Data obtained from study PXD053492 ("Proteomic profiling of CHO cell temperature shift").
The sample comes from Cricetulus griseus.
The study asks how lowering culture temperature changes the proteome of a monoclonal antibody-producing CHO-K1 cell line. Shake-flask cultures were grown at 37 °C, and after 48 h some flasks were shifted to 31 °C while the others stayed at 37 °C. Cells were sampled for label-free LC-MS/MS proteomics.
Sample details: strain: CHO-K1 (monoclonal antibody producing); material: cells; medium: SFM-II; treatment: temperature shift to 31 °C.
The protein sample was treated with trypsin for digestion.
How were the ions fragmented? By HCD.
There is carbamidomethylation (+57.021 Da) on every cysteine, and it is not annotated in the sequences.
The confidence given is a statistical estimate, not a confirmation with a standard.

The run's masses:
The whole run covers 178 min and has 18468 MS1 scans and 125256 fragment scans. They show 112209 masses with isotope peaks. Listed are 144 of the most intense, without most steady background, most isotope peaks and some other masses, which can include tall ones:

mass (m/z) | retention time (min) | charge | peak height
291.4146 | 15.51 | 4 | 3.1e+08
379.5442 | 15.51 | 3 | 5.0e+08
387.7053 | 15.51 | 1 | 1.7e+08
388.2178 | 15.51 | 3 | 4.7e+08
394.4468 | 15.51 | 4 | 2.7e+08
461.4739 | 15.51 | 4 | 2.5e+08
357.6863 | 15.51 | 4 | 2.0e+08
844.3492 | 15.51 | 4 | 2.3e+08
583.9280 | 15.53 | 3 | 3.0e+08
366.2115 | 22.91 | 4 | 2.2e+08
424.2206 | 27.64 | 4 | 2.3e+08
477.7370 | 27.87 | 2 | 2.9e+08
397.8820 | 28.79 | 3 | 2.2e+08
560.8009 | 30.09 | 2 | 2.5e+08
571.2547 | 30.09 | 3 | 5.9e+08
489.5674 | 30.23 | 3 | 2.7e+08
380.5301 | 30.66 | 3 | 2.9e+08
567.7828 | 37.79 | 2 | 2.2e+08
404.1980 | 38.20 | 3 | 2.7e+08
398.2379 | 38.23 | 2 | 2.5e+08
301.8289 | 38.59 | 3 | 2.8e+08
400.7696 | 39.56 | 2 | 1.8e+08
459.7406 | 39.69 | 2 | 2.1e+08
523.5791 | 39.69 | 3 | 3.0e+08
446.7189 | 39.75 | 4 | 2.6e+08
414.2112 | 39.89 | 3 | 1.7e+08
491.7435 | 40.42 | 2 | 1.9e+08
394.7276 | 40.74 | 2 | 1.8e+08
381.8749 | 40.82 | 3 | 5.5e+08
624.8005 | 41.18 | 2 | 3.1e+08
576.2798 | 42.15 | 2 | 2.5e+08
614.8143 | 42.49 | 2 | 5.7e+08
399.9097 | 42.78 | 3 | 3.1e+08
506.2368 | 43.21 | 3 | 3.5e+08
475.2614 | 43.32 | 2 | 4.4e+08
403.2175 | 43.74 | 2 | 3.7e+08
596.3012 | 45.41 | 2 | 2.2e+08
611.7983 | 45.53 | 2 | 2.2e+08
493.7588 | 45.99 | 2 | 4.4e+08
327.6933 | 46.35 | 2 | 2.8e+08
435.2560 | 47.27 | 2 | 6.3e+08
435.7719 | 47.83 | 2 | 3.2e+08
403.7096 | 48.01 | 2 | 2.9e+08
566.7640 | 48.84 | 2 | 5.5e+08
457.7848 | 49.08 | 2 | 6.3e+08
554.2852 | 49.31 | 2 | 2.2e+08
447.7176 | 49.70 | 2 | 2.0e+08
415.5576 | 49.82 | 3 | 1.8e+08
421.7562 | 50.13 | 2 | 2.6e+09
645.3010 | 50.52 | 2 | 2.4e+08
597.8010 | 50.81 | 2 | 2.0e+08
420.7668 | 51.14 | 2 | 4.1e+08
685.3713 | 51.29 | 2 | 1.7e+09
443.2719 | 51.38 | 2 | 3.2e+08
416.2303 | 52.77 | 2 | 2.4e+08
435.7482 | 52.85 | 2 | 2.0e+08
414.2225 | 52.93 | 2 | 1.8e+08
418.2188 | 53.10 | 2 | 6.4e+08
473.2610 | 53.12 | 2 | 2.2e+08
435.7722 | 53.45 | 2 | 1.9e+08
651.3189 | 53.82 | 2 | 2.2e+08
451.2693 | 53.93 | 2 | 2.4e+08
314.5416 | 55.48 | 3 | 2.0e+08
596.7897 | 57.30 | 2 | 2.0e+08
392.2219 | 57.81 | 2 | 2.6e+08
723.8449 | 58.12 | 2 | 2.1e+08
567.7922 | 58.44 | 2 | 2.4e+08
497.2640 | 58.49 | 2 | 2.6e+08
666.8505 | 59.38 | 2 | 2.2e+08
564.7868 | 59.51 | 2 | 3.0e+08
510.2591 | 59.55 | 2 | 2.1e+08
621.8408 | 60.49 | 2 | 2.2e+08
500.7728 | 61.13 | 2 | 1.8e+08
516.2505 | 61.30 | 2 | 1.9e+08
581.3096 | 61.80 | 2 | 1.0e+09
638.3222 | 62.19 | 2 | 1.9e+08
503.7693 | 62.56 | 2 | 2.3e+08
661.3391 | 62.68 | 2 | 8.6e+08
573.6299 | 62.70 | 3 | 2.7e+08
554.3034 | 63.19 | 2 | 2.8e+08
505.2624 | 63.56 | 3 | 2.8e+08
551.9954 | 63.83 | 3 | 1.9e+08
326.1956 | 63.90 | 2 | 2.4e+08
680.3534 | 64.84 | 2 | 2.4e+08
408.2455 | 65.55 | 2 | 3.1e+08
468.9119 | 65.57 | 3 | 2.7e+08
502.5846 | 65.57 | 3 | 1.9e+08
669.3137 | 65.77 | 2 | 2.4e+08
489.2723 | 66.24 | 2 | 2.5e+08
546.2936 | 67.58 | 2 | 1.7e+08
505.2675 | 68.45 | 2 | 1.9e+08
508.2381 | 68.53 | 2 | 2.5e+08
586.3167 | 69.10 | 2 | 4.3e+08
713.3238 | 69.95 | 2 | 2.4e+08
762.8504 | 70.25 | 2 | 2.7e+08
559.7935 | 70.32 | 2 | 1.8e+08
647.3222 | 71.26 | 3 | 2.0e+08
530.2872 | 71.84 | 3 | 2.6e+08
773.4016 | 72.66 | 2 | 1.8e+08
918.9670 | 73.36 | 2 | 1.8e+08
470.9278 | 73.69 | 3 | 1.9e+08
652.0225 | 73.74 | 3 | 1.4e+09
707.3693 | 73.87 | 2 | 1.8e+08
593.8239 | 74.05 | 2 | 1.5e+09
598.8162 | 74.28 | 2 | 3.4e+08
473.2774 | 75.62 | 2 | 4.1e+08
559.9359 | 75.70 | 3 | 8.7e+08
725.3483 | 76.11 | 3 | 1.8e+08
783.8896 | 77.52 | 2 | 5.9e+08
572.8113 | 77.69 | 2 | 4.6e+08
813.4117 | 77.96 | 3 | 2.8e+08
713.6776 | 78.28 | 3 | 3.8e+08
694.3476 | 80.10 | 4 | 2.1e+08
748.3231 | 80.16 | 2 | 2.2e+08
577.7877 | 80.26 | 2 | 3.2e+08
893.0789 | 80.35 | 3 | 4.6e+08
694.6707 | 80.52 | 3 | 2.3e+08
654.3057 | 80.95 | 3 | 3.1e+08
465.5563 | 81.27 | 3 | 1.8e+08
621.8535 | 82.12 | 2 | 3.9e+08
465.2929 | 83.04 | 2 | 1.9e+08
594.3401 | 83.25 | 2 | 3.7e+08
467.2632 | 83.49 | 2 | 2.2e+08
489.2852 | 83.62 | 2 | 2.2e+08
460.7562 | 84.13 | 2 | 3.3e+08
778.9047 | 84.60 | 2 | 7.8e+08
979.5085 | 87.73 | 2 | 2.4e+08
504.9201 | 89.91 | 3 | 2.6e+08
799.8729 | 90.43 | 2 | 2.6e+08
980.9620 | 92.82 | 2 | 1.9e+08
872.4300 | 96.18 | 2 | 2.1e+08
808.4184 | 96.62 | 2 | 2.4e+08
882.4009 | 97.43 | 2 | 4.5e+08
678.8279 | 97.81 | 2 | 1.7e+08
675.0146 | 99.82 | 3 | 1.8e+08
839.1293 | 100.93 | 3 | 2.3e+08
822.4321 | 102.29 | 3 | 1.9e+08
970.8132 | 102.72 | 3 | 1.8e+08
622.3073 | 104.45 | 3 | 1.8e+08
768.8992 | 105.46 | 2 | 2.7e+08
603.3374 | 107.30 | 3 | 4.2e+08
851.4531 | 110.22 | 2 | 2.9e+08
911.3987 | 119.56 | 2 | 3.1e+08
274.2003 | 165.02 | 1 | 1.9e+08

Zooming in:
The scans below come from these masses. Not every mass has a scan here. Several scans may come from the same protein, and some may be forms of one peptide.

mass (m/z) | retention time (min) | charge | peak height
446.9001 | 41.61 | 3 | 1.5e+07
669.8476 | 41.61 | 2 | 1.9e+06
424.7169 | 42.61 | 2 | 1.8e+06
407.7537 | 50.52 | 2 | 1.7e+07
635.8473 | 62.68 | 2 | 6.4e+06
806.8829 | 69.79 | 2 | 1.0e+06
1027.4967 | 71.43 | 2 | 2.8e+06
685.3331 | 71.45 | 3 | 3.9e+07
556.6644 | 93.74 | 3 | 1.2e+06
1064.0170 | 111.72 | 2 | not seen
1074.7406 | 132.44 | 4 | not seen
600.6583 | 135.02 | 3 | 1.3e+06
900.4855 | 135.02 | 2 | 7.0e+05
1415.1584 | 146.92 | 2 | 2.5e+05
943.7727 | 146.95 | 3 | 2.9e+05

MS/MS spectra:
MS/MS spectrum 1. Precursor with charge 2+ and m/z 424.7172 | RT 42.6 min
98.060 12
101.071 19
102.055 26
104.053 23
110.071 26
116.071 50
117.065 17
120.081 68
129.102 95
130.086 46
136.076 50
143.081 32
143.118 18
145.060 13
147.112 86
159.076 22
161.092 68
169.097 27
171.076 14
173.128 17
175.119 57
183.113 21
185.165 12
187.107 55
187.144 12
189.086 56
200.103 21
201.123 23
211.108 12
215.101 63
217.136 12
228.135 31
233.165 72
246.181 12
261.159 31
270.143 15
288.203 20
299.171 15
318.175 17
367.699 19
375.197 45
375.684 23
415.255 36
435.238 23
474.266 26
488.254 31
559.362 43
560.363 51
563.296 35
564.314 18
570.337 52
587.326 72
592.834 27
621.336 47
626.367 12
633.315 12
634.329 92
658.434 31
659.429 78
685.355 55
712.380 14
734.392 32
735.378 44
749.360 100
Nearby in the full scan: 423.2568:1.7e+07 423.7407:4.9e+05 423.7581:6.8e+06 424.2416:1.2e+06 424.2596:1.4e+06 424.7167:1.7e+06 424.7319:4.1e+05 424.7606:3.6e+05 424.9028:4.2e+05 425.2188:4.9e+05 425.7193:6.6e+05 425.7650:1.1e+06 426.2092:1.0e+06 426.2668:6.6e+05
Sequences that fit: {"VDAQM[Oxidation]LR": "very strong, 99%"}
Identified fragments:
175.119  y1
288.203  y2
435.238  y3
563.296  y4
634.329  y5
749.360  y6
215.101  b2
570.337  y5-CH4SO
187.107  a2
101.071  Q immonium
104.053  M immonium

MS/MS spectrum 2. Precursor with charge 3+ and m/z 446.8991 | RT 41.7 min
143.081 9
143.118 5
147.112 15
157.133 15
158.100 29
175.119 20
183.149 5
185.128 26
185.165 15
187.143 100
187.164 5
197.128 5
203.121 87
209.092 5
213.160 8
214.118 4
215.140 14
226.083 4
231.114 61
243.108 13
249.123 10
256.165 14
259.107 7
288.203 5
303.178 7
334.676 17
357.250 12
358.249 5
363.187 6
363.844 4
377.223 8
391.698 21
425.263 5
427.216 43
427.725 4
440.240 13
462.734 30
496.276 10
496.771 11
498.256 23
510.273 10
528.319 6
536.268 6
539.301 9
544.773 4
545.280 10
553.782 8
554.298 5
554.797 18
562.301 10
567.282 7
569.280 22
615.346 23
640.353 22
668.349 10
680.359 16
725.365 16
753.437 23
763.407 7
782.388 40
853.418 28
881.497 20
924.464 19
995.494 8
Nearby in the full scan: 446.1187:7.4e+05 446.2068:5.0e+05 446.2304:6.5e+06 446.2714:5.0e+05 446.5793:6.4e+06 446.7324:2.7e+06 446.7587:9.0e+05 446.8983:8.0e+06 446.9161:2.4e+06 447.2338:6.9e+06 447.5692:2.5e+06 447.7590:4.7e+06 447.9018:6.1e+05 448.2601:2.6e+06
Sequences that fit: {"MVLAAAGGVEHQR": "very strong, 99%"}
Identified fragments:
175.119  y1
303.178  y2
440.240  y3
569.280  y4
668.349  y5
334.676  y5++
725.365  y6
363.187  y6++
782.388  y7
391.698  y7++
853.418  y8
427.216  y8++
924.464  y9
462.734  y9++
995.494  y10
498.256  y10++
554.797  y11++
231.114  b2
539.301  b6-H2O
203.121  a2
143.081  internal AA
157.133  internal LA-CO
185.128  internal LA
185.165  internal VL-CO
213.160  internal VL
214.118  internal AAA
256.165  internal LAA
Likely also present: TLNQQLTNHIR (3+), giving b2 215.140, y2 288.203, y3 425.263, y5 640.353, y6 753.437, y7 881.497

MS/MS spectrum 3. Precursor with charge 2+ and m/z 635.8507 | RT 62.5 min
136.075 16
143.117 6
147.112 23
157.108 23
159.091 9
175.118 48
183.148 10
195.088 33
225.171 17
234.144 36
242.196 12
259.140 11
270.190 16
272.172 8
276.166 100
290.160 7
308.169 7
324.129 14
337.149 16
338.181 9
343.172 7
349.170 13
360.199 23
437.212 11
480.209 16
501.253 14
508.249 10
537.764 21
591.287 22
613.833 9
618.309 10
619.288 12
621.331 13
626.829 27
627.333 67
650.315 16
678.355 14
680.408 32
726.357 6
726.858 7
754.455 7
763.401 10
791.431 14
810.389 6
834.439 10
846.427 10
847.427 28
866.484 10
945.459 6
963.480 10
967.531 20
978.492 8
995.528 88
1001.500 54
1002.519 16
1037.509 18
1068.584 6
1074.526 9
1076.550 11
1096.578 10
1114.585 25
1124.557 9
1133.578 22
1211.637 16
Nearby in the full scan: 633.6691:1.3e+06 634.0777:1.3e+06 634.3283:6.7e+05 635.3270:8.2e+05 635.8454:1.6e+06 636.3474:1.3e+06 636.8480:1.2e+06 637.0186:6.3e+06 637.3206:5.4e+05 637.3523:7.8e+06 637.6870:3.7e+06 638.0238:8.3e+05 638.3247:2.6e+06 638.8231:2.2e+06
Sequences that fit: {"RIPLAEWETR": "strong, 90%"}
Identified fragments:
175.118  y1
276.166  y2
591.287  y4
1001.500  y8
501.253  y8++
1114.585  y9
270.190  b2
680.408  b6
866.484  b7
995.528  b8
1096.578  b9
157.108  y1-H2O
259.140  y2-NH3
978.492  b8-NH3
242.196  a2
967.531  a8
1068.584  a9
627.333  precursor-NH3++
159.091  W immonium
Likely also present: HGLEAIGIMDSK (2+), giving y1 147.112, b2 195.088, y2 234.144, b3 308.169, y3 349.170, b4 437.212, y4 480.209, b5 508.249, b6 621.331, y6 650.315, b7 678.355, y7 763.401, y8 834.439, y9 963.480, b10 1037.509, y11 1133.578

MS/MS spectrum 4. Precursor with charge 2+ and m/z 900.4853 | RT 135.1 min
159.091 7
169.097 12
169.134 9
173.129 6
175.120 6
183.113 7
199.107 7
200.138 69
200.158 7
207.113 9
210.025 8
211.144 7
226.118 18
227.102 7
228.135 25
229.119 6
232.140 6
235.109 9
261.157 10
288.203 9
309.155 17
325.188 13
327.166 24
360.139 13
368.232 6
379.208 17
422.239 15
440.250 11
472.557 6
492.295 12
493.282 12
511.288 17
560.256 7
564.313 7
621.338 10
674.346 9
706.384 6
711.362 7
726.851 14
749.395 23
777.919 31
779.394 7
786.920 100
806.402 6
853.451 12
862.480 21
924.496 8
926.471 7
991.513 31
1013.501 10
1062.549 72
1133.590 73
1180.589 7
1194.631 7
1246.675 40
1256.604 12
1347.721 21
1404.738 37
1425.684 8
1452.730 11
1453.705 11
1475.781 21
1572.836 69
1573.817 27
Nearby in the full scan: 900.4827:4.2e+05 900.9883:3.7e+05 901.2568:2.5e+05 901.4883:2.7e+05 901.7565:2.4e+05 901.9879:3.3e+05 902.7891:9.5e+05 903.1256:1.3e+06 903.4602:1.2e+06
Sequences that fit: {"NLPAGTLAAELQEIFGR": "very strong, 99%"}
Identified fragments:
175.120  y1
232.140  y2
379.208  y3
492.295  y4
621.338  y5
749.395  y6
862.480  y7
991.513  y8
1062.549  y9
1133.590  y10
1246.675  y11
1347.721  y12
1404.738  y13
1475.781  y14
1572.836  y15
786.920  y15++
228.135  b2
325.188  b3
777.919  y15-H2O++
200.138  a2
169.097  internal PA
211.144  internal LP
226.118  internal PAG
327.166  internal PAGT
440.250  internal PAGTL
511.288  internal PAGTLA

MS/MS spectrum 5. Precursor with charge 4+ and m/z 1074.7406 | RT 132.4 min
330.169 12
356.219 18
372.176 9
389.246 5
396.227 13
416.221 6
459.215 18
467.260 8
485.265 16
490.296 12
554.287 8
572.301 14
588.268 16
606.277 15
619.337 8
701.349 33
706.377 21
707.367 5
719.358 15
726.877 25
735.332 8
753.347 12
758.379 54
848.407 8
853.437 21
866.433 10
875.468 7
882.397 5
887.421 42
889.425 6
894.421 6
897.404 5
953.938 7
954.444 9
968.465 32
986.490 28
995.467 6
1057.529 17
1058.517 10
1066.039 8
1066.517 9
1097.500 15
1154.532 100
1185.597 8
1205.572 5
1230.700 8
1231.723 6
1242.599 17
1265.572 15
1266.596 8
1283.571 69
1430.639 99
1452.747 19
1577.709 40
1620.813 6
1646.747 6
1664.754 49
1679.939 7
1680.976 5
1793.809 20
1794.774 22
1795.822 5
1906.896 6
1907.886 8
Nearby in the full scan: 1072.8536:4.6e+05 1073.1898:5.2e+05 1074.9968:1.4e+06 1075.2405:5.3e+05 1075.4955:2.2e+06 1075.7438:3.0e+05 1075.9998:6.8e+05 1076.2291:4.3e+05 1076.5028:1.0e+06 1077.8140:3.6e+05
Sequences that fit: {"EMQENDASM[Oxidation]QNVVFDYLHATAFQGTPLGQAVEGPSENVR": "weak, 40%", "EM[Oxidation]QENDASMQNVVFDYLHATAFQGTPLGQAVEGPSENVR": "very weak, 20%", "something unlisted": "weak, 40%"}
Same sequence; the site is what is uncertain.
Identified fragments (first sequence):
701.349  y6
758.379  y7
887.421  y8
986.490  y9
1057.529  y10
1185.597  y11
1242.599  y12
1452.747  y14
726.877  y14++
1646.747  b30-H2O++
467.260  internal PLGQA
Likely also present: IEIESFFEGEDFSETLTR (2+), giving b3 356.219, y4 490.296, y5 619.337, y6 706.377, b6 719.358, y7 853.437, b7 866.433, y8 968.465, b8 995.467, y10 1154.532, y11 1283.571, y12 1430.639, y13 1577.709, y14 1664.754

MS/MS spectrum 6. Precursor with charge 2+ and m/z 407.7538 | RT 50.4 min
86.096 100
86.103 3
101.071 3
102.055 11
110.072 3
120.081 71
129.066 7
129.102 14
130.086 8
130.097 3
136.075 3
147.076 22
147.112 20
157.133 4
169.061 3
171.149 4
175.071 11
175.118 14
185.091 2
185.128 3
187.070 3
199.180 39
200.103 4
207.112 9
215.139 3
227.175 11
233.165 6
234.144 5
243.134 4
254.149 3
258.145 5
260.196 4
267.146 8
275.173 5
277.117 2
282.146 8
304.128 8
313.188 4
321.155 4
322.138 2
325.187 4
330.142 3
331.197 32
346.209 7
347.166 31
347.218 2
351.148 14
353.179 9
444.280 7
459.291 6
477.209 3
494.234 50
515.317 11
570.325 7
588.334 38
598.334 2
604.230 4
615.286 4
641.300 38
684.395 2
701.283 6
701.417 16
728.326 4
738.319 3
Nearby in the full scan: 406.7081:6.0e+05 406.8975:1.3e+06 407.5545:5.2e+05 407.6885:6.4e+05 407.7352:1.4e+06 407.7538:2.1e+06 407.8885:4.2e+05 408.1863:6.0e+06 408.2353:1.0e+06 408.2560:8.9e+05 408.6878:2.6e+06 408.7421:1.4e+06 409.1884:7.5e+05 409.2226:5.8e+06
Sequences that fit: {"LLELAQK": "very strong, 99%"}
Identified fragments:
147.112  y1
275.173  y2
346.209  y3
459.291  y4
588.334  y5
701.417  y6
227.175  b2
129.102  y1-H2O
130.086  y1-NH3
258.145  y2-NH3
570.325  y5-H2O
684.395  y6-NH3
199.180  a2
313.188  internal LAQ
86.096  L/I immonium
101.071  Q immonium
102.055  E immonium
Likely also present: SSFFGDR (2+), giving b2 175.071, y1 175.118, b3 322.138, y3 347.166, y4 494.234, y5 641.300

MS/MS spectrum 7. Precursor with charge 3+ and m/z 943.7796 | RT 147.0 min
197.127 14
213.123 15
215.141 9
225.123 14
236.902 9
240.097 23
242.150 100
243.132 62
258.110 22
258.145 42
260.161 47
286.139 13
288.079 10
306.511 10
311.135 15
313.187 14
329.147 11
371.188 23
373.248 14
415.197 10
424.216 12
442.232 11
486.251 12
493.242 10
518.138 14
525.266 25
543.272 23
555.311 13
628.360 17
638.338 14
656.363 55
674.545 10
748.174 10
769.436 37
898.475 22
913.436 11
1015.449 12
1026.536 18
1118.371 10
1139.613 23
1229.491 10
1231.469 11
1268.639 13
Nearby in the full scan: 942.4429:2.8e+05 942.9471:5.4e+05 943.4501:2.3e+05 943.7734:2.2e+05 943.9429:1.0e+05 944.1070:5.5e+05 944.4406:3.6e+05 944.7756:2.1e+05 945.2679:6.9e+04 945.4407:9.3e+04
Sequences that fit: {"SAVLDGILEQLEDGDDDDDIEQALQL": "strong, 90%"}
Identified fragments:
260.161  y2
373.248  y3
258.145  b3
486.251  b5
543.272  b6
656.363  b7
769.436  b8
898.475  b9
1026.536  b10
1139.613  b11
1268.639  b12
242.150  y2-H2O
243.132  y2-NH3
555.311  y5-NH3
525.266  b6-H2O
638.338  b7-H2O
628.360  a7
286.139  internal LDG
288.079  internal DGD
371.188  internal LEQ

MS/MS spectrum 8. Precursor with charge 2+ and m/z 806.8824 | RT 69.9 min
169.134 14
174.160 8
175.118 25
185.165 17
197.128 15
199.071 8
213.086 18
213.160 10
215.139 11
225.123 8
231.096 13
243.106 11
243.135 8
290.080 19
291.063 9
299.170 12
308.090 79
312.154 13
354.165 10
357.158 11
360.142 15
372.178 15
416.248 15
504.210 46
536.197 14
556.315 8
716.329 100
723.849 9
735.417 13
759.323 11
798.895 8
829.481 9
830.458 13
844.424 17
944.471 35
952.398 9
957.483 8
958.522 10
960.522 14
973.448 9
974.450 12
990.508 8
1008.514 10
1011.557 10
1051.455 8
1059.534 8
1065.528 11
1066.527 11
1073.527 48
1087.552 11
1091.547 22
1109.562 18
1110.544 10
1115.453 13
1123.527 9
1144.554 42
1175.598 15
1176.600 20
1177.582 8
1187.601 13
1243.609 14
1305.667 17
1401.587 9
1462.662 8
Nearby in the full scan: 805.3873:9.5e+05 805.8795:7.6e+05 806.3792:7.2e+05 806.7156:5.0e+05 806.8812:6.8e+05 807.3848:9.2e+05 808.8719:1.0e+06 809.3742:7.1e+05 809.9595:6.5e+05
Sequences that fit: {"NALVSHLDGTTPVCE": "strong, 85%", "something unlisted": "very weak, 15%"}
Identified fragments:
308.090  y2
504.210  y4
299.170  b3
735.417  b7
1008.514  b10
1109.562  b11
1305.667  b13
290.080  y2-H2O
973.448  y9-H2O
990.508  b10-H2O
1091.547  b11-H2O
357.158  internal PVC

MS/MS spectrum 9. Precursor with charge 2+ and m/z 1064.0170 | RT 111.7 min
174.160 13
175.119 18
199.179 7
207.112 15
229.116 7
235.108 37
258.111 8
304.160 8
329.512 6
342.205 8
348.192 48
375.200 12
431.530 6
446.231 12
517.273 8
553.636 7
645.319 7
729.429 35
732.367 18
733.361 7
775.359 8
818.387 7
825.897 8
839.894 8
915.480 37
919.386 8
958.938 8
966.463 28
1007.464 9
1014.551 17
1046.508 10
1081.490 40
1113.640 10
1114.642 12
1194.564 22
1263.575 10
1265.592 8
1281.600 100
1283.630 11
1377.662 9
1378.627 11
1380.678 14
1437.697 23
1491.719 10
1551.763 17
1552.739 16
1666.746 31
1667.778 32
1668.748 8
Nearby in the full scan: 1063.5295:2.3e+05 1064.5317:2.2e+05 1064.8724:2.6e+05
Sequences that fit: {"SFLIDNGVSLDSFSQAAAER": "very strong, 99%"}
Identified fragments:
175.119  y1
304.160  y2
375.200  y3
446.231  y4
517.273  y5
645.319  y6
732.367  y7
966.463  y9
1081.490  y10
1194.564  y11
1281.600  y12
1380.678  y13
1437.697  y14
1551.763  y15
1666.746  y16
235.108  b2
348.192  b3
1263.575  y12-H2O
1377.662  b13-H2O
1378.627  b13-NH3
207.112  a2
229.116  internal ID
342.205  internal LID

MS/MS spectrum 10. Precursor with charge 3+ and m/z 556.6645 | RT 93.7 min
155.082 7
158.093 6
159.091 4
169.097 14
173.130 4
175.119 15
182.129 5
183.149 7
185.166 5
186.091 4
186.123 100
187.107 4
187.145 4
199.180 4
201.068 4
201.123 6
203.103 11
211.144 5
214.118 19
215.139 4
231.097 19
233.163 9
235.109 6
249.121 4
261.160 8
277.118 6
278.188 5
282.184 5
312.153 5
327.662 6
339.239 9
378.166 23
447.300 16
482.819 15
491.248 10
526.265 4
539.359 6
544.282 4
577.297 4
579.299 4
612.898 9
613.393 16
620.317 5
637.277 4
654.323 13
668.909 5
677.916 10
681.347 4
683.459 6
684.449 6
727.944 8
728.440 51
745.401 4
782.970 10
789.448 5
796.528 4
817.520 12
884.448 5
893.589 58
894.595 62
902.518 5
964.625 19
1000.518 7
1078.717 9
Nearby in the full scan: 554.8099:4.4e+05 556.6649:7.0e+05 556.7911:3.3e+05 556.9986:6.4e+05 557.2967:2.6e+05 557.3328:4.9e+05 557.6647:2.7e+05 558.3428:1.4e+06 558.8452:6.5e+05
Sequences that fit: {"NVTEFLAPLKPVAIR": "very strong, 99%"}
Identified fragments:
175.119  y1
278.188  y5++
683.459  y6
796.528  y7
893.589  y8
447.300  y8++
964.625  y9
482.819  y9++
539.359  y10++
612.898  y11++
727.944  y13++
214.118  b2
158.093  y1-NH3
668.909  y12-NH3++
186.123  a2
339.239  internal PLK
378.166  internal TEF
491.248  internal TEFL
894.595  y8 iso1

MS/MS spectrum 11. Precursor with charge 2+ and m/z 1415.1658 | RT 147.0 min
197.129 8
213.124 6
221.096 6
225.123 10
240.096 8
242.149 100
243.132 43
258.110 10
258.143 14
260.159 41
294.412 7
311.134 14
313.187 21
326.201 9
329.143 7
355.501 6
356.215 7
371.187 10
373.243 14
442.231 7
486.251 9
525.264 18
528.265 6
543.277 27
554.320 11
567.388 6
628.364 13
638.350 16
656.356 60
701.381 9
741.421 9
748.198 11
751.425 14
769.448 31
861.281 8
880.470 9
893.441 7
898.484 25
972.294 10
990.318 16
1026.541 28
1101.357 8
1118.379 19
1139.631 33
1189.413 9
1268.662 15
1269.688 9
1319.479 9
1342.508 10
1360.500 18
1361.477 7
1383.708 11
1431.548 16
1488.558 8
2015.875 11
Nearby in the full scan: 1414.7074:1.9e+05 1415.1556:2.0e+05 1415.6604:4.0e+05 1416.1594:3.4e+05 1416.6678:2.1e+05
The same neutral mass as scan 7, at another charge and at about the same time. Recurring here: that scan's b7, b8, b9, b10, b11, b12, y2 and y3.
Sequences that fit: {"SAVLDGILEQLEDGDDDDDIEQALQL": "strong, 90%"}
Identified fragments:
260.159  y2
373.243  y3
701.381  y6
258.143  b3
486.251  b5
543.277  b6
656.356  b7
769.448  b8
898.484  b9
1026.541  b10
1139.631  b11
1268.662  b12
1383.708  b13
2015.875  b19
242.149  y2-H2O
243.132  y2-NH3
356.215  y3-NH3
525.264  b6-H2O
638.350  b7-H2O
751.425  b8-H2O
880.470  b9-H2O
628.364  a7
311.134  internal EQA-H2O
313.187  internal QAL
329.143  internal EQA
442.231  internal IEQA

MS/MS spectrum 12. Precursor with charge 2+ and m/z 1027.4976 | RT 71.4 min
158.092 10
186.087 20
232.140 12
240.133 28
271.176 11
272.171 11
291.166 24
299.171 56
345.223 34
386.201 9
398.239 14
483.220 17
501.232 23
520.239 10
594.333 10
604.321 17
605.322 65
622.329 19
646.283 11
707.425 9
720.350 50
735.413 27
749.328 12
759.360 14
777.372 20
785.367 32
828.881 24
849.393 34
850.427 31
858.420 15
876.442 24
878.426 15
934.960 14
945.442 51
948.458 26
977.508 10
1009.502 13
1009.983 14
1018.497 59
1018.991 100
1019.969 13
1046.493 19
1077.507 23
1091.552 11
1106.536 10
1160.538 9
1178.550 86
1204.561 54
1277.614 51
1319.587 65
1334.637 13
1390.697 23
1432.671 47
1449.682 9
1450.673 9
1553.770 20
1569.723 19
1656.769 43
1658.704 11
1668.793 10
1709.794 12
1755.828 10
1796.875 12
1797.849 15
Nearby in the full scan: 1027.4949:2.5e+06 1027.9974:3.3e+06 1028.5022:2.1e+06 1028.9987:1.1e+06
Compared with scan 8, this peptide measures about 441.23 Da heavier. The peaks in common include scan 8's b3 and b7. Shifted by that mass: that scan's y2 to 749.328 (y6 here), y4 to 945.442 (y8 here).
Sequences that fit: {"NALVSHLDGTTPVCEDIGR": "very strong, 99%"}
Identified fragments:
232.140  y2
345.223  y3
749.328  y6
945.442  y8
1046.493  y9
1204.561  y11
1319.587  y12
1432.671  y13
1569.723  y14
785.367  y14++
1656.769  y15
828.881  y15++
1755.828  y16
878.426  y16++
934.960  y17++
186.087  b2
299.171  b3
398.239  b4
622.329  b6
735.413  b7
604.321  b6-H2O
1091.552  b11-H2O
158.092  a2
271.176  a3
594.333  a6
1018.497  precursor-H2O++
1018.991  precursor-NH3++

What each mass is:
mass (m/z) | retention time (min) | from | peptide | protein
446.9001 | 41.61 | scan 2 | MVLAAAGGVEHQR | Cytochrome b-c1 complex subunit 1, mitochondrial (A0A8C2QNC2)
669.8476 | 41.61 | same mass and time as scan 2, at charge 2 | MVLAAAGGVEHQR | Cytochrome b-c1 complex subunit 1, mitochondrial (A0A8C2QNC2)
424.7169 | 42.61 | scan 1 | VDAQM[Oxidation]LR | Cytochrome b-c1 complex subunit 1, mitochondrial (A0A8C2QNC2)
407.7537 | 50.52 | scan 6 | LLELAQK | Cytochrome b-c1 complex subunit 1, mitochondrial (A0A8C2QNC2)
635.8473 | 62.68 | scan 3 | RIPLAEWETR | Cytochrome b-c1 complex subunit 1, mitochondrial (A0A8C2QNC2)
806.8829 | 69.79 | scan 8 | NALVSHLDGTTPVCE | Cytochrome b-c1 complex subunit 1, mitochondrial (A0A8C2QNC2)
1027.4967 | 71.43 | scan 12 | NALVSHLDGTTPVCEDIGR | Cytochrome b-c1 complex subunit 1, mitochondrial (A0A8C2QNC2)
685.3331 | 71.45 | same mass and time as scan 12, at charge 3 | NALVSHLDGTTPVCEDIGR | Cytochrome b-c1 complex subunit 1, mitochondrial (A0A8C2QNC2)
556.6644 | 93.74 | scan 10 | NVTEFLAPLKPVAIR | Rbm19
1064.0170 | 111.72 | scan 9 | SFLIDNGVSLDSFSQAAAER | Rbm19
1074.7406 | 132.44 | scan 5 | EMQENDASM[Oxidation]QNVVFDYLHATAFQGTPLGQAVEGPSENVR (only a guess) | Cytochrome b-c1 complex subunit 1, mitochondrial (A0A8C2QNC2), if the peptide is right
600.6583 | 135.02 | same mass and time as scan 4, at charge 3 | NLPAGTLAAELQEIFGR | Rbm19
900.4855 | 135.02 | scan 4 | NLPAGTLAAELQEIFGR | Rbm19
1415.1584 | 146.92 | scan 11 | SAVLDGILEQLEDGDDDDDIEQALQL | Rbm19
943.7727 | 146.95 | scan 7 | SAVLDGILEQLEDGDDDDDIEQALQL | Rbm19

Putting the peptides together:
- Scans 1, 2, 3, 6, 8 and 12: 6 peptides of Cytochrome b-c1 complex subunit 1, mitochondrial (LOC100766805, A0A8C2QNC2). These scans cover residues 229-248, 397-415, 423-432 and 436-442 of its 480 residues. Scan 5 may belong here too.
- Scans 4, 7, 9, 10 and 11: 4 peptides of Probable RNA-binding protein 19 (Rbm19, G3GU41). These scans cover residues 308-322, 562-581, 590-606 and 929-954 of its 954 residues.